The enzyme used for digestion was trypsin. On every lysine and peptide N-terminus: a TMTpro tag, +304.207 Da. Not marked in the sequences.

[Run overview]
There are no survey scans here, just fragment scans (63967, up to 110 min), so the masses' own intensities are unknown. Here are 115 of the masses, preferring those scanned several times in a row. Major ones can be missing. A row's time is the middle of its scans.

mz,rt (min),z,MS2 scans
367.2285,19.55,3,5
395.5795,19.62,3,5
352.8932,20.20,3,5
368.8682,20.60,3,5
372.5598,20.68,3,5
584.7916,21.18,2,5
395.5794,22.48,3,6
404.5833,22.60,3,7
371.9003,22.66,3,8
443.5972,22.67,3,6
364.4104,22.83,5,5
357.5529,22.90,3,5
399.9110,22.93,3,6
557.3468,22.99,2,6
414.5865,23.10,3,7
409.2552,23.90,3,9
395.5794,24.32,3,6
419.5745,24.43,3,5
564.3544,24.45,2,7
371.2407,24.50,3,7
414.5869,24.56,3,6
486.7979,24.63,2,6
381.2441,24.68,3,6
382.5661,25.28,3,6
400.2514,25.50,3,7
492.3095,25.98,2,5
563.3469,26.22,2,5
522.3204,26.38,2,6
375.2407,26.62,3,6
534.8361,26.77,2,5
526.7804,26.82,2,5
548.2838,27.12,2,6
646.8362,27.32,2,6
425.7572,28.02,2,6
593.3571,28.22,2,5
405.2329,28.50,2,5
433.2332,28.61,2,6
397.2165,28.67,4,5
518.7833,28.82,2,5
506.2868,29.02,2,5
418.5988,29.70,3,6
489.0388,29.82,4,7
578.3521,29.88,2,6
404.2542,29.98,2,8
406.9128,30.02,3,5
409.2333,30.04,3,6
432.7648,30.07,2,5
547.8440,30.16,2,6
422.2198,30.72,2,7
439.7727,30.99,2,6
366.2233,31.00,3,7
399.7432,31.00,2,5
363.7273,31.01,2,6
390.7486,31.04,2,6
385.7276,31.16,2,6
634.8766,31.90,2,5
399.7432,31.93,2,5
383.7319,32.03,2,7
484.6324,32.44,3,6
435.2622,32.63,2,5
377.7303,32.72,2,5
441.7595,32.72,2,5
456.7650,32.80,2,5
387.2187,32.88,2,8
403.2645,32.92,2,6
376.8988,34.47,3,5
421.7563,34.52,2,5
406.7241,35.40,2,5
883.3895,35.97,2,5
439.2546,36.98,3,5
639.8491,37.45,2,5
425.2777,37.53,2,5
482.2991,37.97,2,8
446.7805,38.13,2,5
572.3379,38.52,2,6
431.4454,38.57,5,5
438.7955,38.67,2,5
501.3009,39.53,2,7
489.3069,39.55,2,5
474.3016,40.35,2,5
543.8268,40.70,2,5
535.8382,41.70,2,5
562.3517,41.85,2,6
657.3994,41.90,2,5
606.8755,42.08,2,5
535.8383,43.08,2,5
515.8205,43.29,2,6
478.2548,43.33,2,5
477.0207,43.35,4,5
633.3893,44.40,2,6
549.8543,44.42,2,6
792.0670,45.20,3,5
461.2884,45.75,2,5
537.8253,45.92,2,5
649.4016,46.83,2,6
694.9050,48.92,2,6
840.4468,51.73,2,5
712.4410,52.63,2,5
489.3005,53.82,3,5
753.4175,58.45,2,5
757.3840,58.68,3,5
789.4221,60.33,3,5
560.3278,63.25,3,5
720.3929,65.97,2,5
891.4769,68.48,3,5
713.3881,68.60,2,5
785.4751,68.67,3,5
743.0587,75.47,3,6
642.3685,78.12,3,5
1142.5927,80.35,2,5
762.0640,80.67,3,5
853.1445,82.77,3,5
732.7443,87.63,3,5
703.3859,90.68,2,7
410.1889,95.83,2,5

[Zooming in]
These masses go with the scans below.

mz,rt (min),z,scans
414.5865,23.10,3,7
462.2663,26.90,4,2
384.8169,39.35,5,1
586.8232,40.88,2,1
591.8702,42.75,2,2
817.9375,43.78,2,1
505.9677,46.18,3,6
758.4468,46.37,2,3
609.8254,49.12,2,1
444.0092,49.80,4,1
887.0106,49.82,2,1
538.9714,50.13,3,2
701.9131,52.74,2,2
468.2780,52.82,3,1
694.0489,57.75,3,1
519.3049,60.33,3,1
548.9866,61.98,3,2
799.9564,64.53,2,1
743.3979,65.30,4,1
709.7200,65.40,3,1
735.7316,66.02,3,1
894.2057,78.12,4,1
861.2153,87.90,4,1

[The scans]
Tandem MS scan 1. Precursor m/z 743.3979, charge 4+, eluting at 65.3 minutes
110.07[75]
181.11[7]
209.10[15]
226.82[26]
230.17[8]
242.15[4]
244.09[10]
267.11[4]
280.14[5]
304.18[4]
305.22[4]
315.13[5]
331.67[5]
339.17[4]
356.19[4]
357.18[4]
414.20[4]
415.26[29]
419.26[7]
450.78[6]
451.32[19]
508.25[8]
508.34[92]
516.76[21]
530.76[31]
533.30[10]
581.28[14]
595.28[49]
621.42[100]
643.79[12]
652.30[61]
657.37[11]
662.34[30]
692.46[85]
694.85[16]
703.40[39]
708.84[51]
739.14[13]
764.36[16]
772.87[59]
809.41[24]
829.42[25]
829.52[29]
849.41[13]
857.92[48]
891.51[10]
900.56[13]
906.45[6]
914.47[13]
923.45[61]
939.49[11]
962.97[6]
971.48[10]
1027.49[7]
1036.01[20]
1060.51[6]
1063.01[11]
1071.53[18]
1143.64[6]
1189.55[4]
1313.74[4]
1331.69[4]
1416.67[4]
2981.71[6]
Peptide candidates: {"NNEFNHENLQLGINEAHALGK": "99%"}
Peak labels: 110.07 imm H, 181.11 int. AH-CO, 209.10 int. AH, 242.15 int. LQ, 244.09 int. NE, 267.11 int. HE, 280.14 int. AHA, 305.22 tag ion, 315.13 int. NEA, 339.17 int. ENL-H2O, 356.19 int. NLQ, 357.18 int. ENL, 414.20 int. GINE, 415.26 y5^2, 419.26 b1, 450.78 y6^2, 451.32 y1, 508.34 y2, 530.76 b6^2, 533.30 b2, 595.28 b7^2, 621.42 y3, 643.79 b8-NH3^2, 652.30 b8^2, 657.37 y10^2, 662.34 b3, 692.46 y4, 708.84 b9^2, 739.14 parent-NH3^4, 764.36 b10-NH3^2, 772.87 b10^2, 809.41 b4, 829.42 b11^2, 829.52 y5, 849.41 b12-NH3^2, 857.92 b12^2, 891.51 y14^2, 900.56 y6, 914.47 b13^2, 923.45 b5, 962.97 b14-NH3^2, 971.48 b14^2, 1027.49 b15-NH3^2, 1036.01 b15^2, 1060.51 b6, 1063.01 b16-NH3^2, 1071.53 b16^2, 1143.64 y8, 1189.55 b7, 1313.74 y10, 1416.67 b9

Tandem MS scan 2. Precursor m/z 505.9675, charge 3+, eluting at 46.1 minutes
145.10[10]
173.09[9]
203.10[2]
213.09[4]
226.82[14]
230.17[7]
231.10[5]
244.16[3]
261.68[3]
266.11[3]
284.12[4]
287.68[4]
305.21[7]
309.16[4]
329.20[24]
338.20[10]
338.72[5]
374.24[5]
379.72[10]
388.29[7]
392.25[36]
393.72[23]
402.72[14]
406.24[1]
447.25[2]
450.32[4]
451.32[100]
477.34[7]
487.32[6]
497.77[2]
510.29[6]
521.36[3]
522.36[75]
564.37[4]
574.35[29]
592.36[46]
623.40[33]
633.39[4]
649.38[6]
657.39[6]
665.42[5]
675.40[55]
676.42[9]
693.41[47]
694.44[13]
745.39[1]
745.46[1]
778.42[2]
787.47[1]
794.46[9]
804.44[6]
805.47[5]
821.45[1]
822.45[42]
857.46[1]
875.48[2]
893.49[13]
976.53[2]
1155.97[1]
Peptide candidates: {"SLSTEATAK": "99%"}
Peak labels: 145.10 int. AT-CO, 173.09 int. AT, 203.10 int. TE-CO, 213.09 int. TE-H2O, 231.10 int. TE, 261.68 y2^2, 305.21 tag ion, 338.72 y4-H2O^2, 392.25 b1, 451.32 y1, 477.34 a2, 487.32 b2-H2O, 497.77 y7-NH3^2, 522.36 y2, 564.37 a3, 574.35 b3-H2O, 592.36 b3, 623.40 y3, 665.42 a4, 675.40 b4-H2O, 693.41 b4, 694.44 y4, 794.46 a5, 804.44 b5-H2O, 805.47 y5-H2O, 822.45 b5, 875.48 b6-H2O, 893.49 b6, 976.53 b7-H2O

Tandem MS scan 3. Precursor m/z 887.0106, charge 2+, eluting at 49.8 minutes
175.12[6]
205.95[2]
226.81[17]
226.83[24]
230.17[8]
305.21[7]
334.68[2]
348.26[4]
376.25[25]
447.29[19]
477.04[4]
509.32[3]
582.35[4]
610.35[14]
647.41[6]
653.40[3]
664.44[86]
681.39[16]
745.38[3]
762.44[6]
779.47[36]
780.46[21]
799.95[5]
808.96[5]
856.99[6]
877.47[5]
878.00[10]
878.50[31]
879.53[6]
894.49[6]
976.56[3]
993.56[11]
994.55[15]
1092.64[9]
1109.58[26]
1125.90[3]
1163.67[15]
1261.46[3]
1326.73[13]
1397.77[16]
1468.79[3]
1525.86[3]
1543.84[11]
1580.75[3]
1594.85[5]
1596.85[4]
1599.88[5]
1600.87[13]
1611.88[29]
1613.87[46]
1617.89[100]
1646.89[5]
Peptide candidates: {"AAYAVVDDGKR": "99%"}
Peak labels: 175.12 y1, 305.21 tag ion, 348.26 a1, 376.25 b1, 447.29 b2, 582.35 a3, 610.35 b3, 647.41 y3-NH3, 664.44 y3, 681.39 b4, 762.44 b5-H2O, 779.47 y4, 780.46 b5, 799.95 b10^2, 877.47 y5-NH3, 878.00 parent-H2O^2, 878.50 parent-NH3^2, 879.53 b6, 894.49 y5, 993.56 y6, 994.55 b7, 1092.64 y7, 1109.58 b8, 1163.67 y8, 1326.73 y9, 1397.77 y10

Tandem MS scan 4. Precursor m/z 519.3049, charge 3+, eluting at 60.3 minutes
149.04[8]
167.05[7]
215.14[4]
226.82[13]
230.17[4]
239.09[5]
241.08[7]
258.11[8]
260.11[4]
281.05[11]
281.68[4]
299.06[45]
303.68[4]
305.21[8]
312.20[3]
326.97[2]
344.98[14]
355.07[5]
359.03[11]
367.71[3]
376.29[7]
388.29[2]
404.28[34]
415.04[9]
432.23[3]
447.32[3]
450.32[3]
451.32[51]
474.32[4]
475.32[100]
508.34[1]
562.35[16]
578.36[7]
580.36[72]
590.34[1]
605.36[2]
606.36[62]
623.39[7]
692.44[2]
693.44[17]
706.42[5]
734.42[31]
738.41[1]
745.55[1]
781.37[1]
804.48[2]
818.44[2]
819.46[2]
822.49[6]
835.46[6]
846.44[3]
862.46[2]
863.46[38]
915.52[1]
Peptide candidates: {"VAMQEIEK": "99%"}
Peak labels: 258.11 int. QE, 260.11 int. MQ, 281.68 y2-H2O^2, 305.21 tag ion, 376.29 a1, 404.28 b1, 447.32 a2, 451.32 y1, 475.32 b2, 562.35 y2-H2O, 578.36 a3, 580.36 y2, 606.36 b3, 693.44 y3, 706.42 a4, 734.42 b4, 804.48 y4-H2O, 822.49 y4, 835.46 a5, 846.44 b5-NH3, 863.46 b5

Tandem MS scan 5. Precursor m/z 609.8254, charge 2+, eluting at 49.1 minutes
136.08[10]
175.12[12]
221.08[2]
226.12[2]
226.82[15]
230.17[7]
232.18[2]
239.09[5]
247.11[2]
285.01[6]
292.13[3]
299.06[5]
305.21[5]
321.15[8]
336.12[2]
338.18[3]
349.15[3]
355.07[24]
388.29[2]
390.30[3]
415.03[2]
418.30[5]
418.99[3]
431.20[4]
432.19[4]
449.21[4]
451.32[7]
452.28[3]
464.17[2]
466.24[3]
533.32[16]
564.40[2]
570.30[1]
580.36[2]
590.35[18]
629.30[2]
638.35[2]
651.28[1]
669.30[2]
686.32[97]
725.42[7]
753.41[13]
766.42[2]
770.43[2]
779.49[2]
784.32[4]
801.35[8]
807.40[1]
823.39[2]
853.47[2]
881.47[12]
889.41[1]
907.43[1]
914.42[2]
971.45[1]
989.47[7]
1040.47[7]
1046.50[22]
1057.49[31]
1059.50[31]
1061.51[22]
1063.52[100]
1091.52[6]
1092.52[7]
Peptide candidates: {"LDGYQYR": "99%"}
Peak labels: 136.08 imm Y, 175.12 y1, 305.21 tag ion, 321.15 y2-NH3, 336.12 int. DGY, 338.18 y2, 349.15 int. GYQ, 390.30 a1, 418.30 b1, 449.21 y3-NH3, 464.17 int. DGYQ, 466.24 y3, 533.32 b2, 590.35 b3, 629.30 y4, 669.30 y5-NH3, 686.32 y5, 725.42 a4, 753.41 b4, 784.32 y6-NH3, 801.35 y6, 853.47 a5, 881.47 b5

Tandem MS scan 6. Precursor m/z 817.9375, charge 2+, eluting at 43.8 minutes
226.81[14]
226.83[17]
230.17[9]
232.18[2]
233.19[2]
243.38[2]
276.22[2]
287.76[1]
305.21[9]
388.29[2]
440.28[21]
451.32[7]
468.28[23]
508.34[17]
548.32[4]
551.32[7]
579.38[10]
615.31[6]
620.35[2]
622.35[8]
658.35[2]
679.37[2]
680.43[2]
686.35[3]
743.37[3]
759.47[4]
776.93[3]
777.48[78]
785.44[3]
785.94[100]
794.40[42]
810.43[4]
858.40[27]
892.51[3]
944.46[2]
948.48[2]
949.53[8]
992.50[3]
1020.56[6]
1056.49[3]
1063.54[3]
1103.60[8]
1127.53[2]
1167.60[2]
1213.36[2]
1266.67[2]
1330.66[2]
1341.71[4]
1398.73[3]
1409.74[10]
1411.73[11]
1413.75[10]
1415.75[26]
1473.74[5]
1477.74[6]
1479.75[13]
Peptide candidates: {"YM[Oxidation]AGDPTAGK": "99%"}
Peak labels: 305.21 tag ion, 440.28 a1, 451.32 y1, 468.28 b1, 508.34 y2, 551.32 b2-CH4SO, 579.38 y3, 615.31 b2, 622.35 b3-CH4SO, 658.35 a3, 679.37 b4-CH4SO, 680.43 y4, 686.35 b3, 743.37 b4, 759.47 y5-H2O, 777.48 y5, 785.94 parent-CH4SO^2, 794.40 b5-CH4SO, 858.40 b5, 892.51 y6, 949.53 y7, 992.50 b7-CH4SO, 1020.56 y8, 1063.54 b8-CH4SO, 1103.60 y9-CH4SO, 1127.53 b8, 1167.60 y9

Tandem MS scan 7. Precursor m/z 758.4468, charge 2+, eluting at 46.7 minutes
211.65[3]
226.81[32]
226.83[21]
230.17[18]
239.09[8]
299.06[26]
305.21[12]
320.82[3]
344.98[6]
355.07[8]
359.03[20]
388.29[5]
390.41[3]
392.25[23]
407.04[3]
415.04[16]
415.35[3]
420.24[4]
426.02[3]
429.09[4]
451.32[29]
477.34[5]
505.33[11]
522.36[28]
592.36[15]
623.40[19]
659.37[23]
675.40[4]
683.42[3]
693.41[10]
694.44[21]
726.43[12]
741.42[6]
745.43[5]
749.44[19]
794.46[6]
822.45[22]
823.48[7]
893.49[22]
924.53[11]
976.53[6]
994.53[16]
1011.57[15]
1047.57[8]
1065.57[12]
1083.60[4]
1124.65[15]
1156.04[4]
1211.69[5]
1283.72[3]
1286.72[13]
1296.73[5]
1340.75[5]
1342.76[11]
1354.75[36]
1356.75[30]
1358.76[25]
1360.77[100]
The same neutral mass as scan 2, in a different charge state. The peaks in common include scan 2's b3, b4, b5, b6, y1, y2, y3 and y4.
Peptide candidates: {"SLSTEATAK": "99%"}
Peak labels: 305.21 tag ion, 392.25 b1, 451.32 y1, 477.34 a2, 505.33 b2, 522.36 y2, 592.36 b3, 623.40 y3, 675.40 b4-H2O, 693.41 b4, 694.44 y4, 749.44 parent-H2O^2, 794.46 a5, 822.45 b5, 823.48 y5, 893.49 b6, 924.53 y6, 976.53 b7-H2O, 994.53 b7, 1011.57 y7, 1047.57 b8-H2O, 1065.57 b8, 1124.65 y8

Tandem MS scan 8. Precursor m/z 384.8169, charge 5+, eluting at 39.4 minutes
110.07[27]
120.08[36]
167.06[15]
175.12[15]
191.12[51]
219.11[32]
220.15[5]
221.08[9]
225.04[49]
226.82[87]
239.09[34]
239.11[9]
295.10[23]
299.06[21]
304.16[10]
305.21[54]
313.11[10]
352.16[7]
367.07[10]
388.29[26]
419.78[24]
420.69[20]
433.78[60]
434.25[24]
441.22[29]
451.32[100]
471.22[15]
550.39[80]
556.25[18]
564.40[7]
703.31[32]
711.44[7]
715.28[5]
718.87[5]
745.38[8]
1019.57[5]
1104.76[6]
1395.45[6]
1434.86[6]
Peptide candidates: {"EKITHFDHER": "99%"}
Peak labels: 110.07 imm H, 120.08 imm F, 175.12 y1, 304.16 y2, 305.21 tag ion, 352.16 y5^2, 420.69 y6^2, 433.78 b2^2, 434.25 b1, 441.22 y3, 471.22 y7^2, 556.25 y4, 703.31 y5

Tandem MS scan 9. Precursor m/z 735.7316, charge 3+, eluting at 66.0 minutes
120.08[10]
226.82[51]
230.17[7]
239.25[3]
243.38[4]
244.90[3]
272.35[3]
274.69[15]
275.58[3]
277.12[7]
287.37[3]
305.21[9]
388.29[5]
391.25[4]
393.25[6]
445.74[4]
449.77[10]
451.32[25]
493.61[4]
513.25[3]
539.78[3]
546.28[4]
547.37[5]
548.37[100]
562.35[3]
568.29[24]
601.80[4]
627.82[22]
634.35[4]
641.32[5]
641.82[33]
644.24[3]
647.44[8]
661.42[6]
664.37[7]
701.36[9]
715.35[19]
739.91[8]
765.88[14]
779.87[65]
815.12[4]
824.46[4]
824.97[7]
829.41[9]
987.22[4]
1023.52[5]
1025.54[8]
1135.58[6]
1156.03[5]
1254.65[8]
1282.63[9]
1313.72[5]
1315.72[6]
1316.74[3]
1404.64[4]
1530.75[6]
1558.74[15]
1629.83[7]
Peptide candidates: {"RN[Deamidated]GGEATSGFFEVPK": "95%"}
Peak labels: 120.08 imm F, 274.69 y2^2, 277.12 int. FE, 305.21 tag ion, 445.74 b6^2, 451.32 y1, 539.78 b8^2, 548.37 y2, 568.29 b9^2, 641.82 b10^2, 647.44 y3, 715.35 b11^2, 779.87 b12^2, 829.41 b13^2, 1282.63 b10, 1315.72 y9, 1530.75 a12, 1558.74 b12, 1629.83 y13

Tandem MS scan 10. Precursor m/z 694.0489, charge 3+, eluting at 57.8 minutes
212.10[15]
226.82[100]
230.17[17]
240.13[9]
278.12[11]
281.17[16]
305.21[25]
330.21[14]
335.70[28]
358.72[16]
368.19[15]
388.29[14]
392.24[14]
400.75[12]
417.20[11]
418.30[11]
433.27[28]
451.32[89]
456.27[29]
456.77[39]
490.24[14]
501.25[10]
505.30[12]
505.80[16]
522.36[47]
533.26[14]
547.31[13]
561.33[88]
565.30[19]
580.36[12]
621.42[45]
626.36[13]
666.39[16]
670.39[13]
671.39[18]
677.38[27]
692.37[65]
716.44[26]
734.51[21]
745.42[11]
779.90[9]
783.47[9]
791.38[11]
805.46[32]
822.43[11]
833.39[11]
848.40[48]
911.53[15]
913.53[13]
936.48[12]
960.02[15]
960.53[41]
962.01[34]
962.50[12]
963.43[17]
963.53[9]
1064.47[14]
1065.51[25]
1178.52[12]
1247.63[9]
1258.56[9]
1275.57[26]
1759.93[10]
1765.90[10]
Peptide candidates: {"EMISGNELSVGHAK": "99%"}
Peak labels: 305.21 tag ion, 330.21 y3^2, 358.72 y4^2, 451.32 y1, 522.36 y2, 565.30 b2, 716.44 y4, 779.90 b12^2, 822.43 b5, 936.48 b6, 1247.63 b9-H2O

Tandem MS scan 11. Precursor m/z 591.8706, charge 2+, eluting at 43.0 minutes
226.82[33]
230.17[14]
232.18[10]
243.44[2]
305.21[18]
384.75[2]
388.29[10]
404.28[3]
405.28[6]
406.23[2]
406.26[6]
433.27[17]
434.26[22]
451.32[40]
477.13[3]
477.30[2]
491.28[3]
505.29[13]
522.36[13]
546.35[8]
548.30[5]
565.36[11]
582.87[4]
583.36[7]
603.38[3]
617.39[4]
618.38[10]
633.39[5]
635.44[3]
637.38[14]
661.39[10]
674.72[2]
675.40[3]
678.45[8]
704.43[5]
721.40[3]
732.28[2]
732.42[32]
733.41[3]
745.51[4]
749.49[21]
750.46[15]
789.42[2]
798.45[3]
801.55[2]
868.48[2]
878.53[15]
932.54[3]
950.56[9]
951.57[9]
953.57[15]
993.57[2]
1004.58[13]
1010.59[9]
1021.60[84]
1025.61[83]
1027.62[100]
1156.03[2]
Peptide candidates: no confident match

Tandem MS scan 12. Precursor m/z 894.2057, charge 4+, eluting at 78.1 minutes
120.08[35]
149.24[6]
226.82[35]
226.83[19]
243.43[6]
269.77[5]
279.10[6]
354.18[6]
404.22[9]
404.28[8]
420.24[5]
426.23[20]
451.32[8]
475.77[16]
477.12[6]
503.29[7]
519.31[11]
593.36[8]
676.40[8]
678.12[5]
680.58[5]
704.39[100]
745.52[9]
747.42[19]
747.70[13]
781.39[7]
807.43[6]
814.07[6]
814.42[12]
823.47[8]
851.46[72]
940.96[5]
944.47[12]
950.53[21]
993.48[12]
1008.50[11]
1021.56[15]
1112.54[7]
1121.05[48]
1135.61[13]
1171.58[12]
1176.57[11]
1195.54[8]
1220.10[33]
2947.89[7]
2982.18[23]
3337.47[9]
Peptide candidates: {"VDGQFVANPTPQQMEKSDMDMIVAGTR": "99%"}
Peak labels: 120.08 imm F, 354.18 int. PQQ, 404.22 y4, 404.28 b1, 503.29 y5, 519.31 b2, 676.40 a4, 704.39 b4, 747.42 y7, 747.70 y17^3, 781.39 y18^3, 814.42 y12^2, 823.47 a5, 851.46 b5, 944.47 y14^2, 950.53 b6, 993.48 y9, 1008.50 y15^2, 1021.56 b7, 1112.54 y17-NH3^2, 1121.05 y17^2, 1135.61 b8, 1171.58 y18^2, 1195.54 y11, 1220.10 y19^2

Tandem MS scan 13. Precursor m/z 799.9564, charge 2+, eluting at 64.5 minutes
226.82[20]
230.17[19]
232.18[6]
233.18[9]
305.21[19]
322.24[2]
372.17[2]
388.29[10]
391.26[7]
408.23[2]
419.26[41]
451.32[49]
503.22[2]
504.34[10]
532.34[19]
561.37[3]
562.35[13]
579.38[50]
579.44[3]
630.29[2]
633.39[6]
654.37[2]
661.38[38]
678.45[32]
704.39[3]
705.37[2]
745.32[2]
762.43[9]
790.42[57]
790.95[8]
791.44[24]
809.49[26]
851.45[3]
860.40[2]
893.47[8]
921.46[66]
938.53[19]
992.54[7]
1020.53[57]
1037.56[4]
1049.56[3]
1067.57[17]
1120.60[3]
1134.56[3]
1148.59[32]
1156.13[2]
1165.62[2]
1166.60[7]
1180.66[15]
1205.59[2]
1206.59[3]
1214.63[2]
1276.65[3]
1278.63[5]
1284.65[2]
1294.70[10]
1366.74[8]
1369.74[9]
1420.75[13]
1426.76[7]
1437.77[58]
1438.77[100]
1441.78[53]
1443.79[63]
Peptide candidates: {"NLEEMVQK": "99%"}
Peak labels: 305.21 tag ion, 372.17 int. LEE, 391.26 a1, 419.26 b1, 451.32 y1, 503.22 int. LEEM, 504.34 a2, 532.34 b2, 561.37 y2-H2O, 562.35 y2-NH3, 579.38 y2, 633.39 a3, 661.38 b3, 678.45 y3, 762.43 a4, 790.42 b4, 790.95 parent-H2O^2, 791.44 parent-NH3^2, 809.49 y4, 893.47 a5, 921.46 b5, 938.53 y5, 992.54 a6, 1020.53 b6, 1049.56 y6-H2O, 1067.57 y6, 1120.60 a7, 1148.59 b7, 1180.66 y7

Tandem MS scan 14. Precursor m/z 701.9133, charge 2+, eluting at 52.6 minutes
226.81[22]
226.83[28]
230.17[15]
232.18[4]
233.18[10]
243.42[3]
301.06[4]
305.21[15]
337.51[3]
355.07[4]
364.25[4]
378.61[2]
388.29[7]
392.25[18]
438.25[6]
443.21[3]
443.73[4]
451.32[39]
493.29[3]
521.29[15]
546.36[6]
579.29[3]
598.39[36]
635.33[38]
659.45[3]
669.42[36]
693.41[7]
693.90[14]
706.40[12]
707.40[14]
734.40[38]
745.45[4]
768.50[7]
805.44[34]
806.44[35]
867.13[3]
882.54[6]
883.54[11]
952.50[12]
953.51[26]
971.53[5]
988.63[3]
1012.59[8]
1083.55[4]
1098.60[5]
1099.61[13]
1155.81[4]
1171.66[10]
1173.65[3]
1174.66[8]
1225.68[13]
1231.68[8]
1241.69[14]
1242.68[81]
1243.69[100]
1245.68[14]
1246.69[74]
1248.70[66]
Peptide candidates: {"SENVAFK": "99%"}
Peak labels: 305.21 tag ion, 364.25 a1, 392.25 b1, 451.32 y1, 521.29 b2, 598.39 y2, 635.33 b3, 669.42 y3, 706.40 a4, 734.40 b4, 768.50 y4, 805.44 b5, 806.44 b5 M+1, 882.54 y5, 952.50 b6

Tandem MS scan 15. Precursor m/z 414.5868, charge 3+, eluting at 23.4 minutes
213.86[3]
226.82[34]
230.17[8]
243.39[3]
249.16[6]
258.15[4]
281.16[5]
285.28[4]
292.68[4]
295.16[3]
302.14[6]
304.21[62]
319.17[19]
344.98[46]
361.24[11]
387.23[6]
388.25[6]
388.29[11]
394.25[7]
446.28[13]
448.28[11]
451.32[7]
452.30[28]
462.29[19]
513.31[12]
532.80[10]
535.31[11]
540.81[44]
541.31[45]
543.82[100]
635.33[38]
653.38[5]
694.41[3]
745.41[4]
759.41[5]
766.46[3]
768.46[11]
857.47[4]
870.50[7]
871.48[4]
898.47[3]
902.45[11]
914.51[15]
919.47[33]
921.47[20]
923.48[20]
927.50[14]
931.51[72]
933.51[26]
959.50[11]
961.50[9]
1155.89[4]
Peptide candidates: unidentified

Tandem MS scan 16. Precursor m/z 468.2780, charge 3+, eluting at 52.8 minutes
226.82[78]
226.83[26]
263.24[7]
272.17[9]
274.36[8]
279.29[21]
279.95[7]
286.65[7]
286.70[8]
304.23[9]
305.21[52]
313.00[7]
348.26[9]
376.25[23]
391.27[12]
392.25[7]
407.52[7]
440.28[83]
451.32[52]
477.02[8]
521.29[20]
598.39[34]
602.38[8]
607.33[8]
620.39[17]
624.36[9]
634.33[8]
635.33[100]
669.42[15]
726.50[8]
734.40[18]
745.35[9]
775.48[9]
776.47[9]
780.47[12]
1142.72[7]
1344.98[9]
The same neutral mass as scan 14, at another charge and at about the same time. The peaks in common include scan 14's b1, b2, b3, b4, y1, y2 and y3.
Peptide candidates: {"SENVAFK": "99%"}
Peak labels: 305.21 tag ion, 392.25 b1, 451.32 y1, 521.29 b2, 598.39 y2, 607.33 a3, 635.33 b3, 669.42 y3, 734.40 b4

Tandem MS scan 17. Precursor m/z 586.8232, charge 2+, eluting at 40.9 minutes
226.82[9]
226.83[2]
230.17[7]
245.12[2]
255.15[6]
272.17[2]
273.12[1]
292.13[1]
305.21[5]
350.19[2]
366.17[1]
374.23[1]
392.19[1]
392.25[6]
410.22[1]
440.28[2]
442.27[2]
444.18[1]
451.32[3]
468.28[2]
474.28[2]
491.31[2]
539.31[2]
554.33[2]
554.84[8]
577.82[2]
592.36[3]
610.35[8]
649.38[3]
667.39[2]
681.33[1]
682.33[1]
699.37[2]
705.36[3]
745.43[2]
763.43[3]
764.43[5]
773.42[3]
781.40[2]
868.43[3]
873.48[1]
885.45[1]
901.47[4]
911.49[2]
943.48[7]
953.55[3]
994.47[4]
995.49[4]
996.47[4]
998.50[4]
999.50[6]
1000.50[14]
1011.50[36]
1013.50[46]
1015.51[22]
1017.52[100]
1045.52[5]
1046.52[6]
Peptide candidates: {"YAAYQPR": "90%"}
Peak labels: 255.15 y2-NH3, 272.17 y2, 305.21 tag ion, 440.28 a1, 468.28 b1, 539.31 b2, 577.82 parent-H2O^2, 610.35 b3, 705.36 y6, 773.42 b4, 873.48 a5, 901.47 b5

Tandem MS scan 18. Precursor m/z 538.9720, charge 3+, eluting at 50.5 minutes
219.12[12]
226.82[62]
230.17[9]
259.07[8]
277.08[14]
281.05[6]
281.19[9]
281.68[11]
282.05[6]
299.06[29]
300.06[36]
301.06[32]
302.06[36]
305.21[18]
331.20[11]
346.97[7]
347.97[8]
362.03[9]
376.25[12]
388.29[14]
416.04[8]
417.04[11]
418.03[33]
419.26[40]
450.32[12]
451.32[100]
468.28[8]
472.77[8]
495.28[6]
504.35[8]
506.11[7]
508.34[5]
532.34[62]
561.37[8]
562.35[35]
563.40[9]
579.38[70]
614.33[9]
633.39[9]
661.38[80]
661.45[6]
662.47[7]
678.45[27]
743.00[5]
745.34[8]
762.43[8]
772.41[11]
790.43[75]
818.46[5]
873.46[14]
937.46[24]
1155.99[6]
Relative to scan 13, this peptide measures about 16.00 Da heavier. Shared peaks include that scan's b1, b2, b3, b4, y1, y2 and y3. Moved by the same mass: scan 13's b5 to 937.46.
Peptide candidates: {"NLEEM[Oxidation]VQK": "99%"}
Peak labels: 259.07 int. EM[Oxidation]-H2O, 277.08 int. EM[Oxidation], 281.68 y2-NH3^2, 305.21 tag ion, 419.26 b1, 451.32 y1, 504.35 a2, 532.34 b2, 561.37 y2-H2O, 562.35 y2-NH3, 579.38 y2, 633.39 a3, 661.38 b3, 678.45 y3, 762.43 a4, 772.41 b4-H2O, 790.43 b4, 873.46 b5-CH4SO, 937.46 b5

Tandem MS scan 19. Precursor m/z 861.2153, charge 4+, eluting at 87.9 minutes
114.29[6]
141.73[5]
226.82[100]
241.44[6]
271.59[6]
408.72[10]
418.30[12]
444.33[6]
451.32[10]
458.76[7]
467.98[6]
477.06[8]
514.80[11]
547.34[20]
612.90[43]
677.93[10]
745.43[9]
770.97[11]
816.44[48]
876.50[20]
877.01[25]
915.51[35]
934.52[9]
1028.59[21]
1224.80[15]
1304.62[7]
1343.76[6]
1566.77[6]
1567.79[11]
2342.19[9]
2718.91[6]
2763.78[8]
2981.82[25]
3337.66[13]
Peptide candidates: {"IEPGDVLVTDMTDPDWEPIMKK": "90%"}
Peak labels: 418.30 b1, 451.32 y1, 547.34 b2, 612.90 y5^2, 816.44 b5, 876.50 y9^2, 877.01 y9^2 M+1, 915.51 b6, 1028.59 b7, 1224.80 y5

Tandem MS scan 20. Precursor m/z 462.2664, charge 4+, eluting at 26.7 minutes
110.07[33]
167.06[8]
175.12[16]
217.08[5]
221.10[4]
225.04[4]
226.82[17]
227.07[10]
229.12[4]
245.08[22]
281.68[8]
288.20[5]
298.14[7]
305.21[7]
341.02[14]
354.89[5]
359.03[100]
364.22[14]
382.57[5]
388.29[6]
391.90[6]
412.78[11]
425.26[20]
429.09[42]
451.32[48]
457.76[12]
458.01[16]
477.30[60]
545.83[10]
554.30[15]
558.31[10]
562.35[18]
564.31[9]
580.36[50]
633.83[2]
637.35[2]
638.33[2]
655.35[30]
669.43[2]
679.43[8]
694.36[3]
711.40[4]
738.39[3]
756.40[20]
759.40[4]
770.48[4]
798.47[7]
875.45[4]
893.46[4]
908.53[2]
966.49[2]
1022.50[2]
Peptide candidates: {"SKEHTTEHLR": "99%"}
Peak labels: 110.07 imm H, 175.12 y1, 288.20 y2, 305.21 tag ion, 364.22 b4^3, 412.78 b2^2, 425.26 y3, 457.76 parent-H2O^4, 458.01 parent-NH3^4, 477.30 b3^2, 545.83 b4^2, 554.30 y4, 637.35 y5-H2O, 638.33 y5-NH3, 655.35 y5, 711.40 b7^2, 738.39 y6-H2O, 756.40 y6, 875.45 y7-H2O, 893.46 y7, 1022.50 y8

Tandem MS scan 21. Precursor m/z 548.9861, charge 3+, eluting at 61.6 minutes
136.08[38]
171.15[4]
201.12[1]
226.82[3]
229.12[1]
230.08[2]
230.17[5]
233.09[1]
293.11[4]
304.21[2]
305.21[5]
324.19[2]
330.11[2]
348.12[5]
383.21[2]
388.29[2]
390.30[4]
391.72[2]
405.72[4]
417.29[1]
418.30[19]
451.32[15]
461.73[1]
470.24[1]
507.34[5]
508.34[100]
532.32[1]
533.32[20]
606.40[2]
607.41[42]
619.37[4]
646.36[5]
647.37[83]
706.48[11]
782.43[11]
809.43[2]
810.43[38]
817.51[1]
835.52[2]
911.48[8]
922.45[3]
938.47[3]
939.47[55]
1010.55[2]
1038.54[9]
Peptide candidates: {"IDNYEVVGK": "99%"}
Peak labels: 136.08 imm Y, 201.12 int. EV-CO, 229.12 int. EV, 230.08 int. DN, 293.11 int. YE, 304.21 y3^2, 305.21 tag ion, 390.30 a1, 418.30 b1, 451.32 y1, 508.34 y2, 533.32 b2, 607.41 y3, 619.37 a3, 647.37 b3, 706.48 y4, 782.43 a4, 810.43 b4, 817.51 y5-H2O, 835.52 y5, 911.48 a5, 922.45 b5-NH3, 939.47 b5, 1010.55 a6, 1038.54 b6

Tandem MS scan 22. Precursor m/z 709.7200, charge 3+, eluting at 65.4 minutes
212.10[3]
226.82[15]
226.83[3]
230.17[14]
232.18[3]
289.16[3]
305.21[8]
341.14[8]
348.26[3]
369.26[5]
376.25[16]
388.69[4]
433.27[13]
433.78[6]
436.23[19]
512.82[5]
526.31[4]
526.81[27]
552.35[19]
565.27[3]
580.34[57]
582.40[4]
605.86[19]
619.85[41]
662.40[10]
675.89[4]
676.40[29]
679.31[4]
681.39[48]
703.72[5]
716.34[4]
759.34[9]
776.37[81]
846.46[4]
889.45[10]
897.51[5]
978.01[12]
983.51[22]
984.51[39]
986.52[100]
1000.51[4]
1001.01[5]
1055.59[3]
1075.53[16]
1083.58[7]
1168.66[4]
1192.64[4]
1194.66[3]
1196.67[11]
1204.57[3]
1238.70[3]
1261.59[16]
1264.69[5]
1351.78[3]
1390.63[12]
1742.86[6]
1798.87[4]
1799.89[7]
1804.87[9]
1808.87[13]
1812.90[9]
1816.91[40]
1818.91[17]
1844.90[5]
Peptide candidates: {"KEGEWIPNEFGGR": "99%"}
Peak labels: 289.16 y3, 305.21 tag ion, 341.14 int. PNE, 369.26 b1^2, 388.69 y7^2, 433.78 b2^2, 436.23 y4, 526.81 b4^2, 565.27 y5, 619.85 b5^2, 676.40 b6^2, 679.31 y6, 703.72 parent-H2O^3, 759.34 y7-NH3, 776.37 y7, 846.46 b9^2, 889.45 y8, 1075.53 y9, 1204.57 y10, 1238.70 b5, 1261.59 y11, 1351.78 b6, 1390.63 y12

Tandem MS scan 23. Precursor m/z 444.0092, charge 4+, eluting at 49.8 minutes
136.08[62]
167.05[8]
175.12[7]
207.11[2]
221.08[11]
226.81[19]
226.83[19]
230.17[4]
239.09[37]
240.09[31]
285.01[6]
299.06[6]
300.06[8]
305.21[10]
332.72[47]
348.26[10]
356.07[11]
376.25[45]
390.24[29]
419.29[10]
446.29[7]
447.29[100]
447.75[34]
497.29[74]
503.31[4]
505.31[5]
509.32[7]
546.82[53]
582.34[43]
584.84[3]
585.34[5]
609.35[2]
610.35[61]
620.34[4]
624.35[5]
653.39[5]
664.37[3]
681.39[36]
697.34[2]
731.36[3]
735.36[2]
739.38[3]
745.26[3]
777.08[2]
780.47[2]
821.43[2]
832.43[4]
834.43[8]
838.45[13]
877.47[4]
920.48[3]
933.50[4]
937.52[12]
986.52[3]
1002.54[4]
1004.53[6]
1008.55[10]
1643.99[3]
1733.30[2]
The same neutral mass as scan 3, at another charge and at about the same time. Shared peaks include scan 3's b1, b2, b3, b4 and y1.
Peptide candidates: {"AAYAVVDDGKR": "99%"}
Peak labels: 136.08 imm Y, 175.12 y1, 305.21 tag ion, 332.72 y3^2, 348.26 a1, 376.25 b1, 390.24 y4^2, 419.29 a2, 447.29 b2, 447.75 y5^2, 497.29 y6^2, 546.82 y7^2, 582.34 y8^2, 610.35 b3, 653.39 a4, 681.39 b4, 877.47 y5-NH3

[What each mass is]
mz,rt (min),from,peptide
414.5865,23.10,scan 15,unlabelled
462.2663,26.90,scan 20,SKEHTTEHLR
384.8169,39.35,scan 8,EKITHFDHER
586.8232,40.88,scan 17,YAAYQPR
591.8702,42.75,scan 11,unlabelled
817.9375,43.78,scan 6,YM[Oxidation]AGDPTAGK
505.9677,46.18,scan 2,SLSTEATAK
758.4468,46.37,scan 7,SLSTEATAK
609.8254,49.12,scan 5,LDGYQYR
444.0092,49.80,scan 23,AAYAVVDDGKR
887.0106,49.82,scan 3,AAYAVVDDGKR
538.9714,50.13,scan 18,NLEEM[Oxidation]VQK
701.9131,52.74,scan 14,SENVAFK
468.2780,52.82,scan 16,SENVAFK
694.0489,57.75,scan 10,EMISGNELSVGHAK
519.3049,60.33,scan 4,VAMQEIEK
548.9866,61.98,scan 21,IDNYEVVGK
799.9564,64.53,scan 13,NLEEMVQK
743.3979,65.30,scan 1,NNEFNHENLQLGINEAHALGK
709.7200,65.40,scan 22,KEGEWIPNEFGGR
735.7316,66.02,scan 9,RN[Deamidated]GGEATSGFFEVPK
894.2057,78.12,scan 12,VDGQFVANPTPQQMEKSDMDMIVAGTR
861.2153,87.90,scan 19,IEPGDVLVTDMTDPDWEPIMKK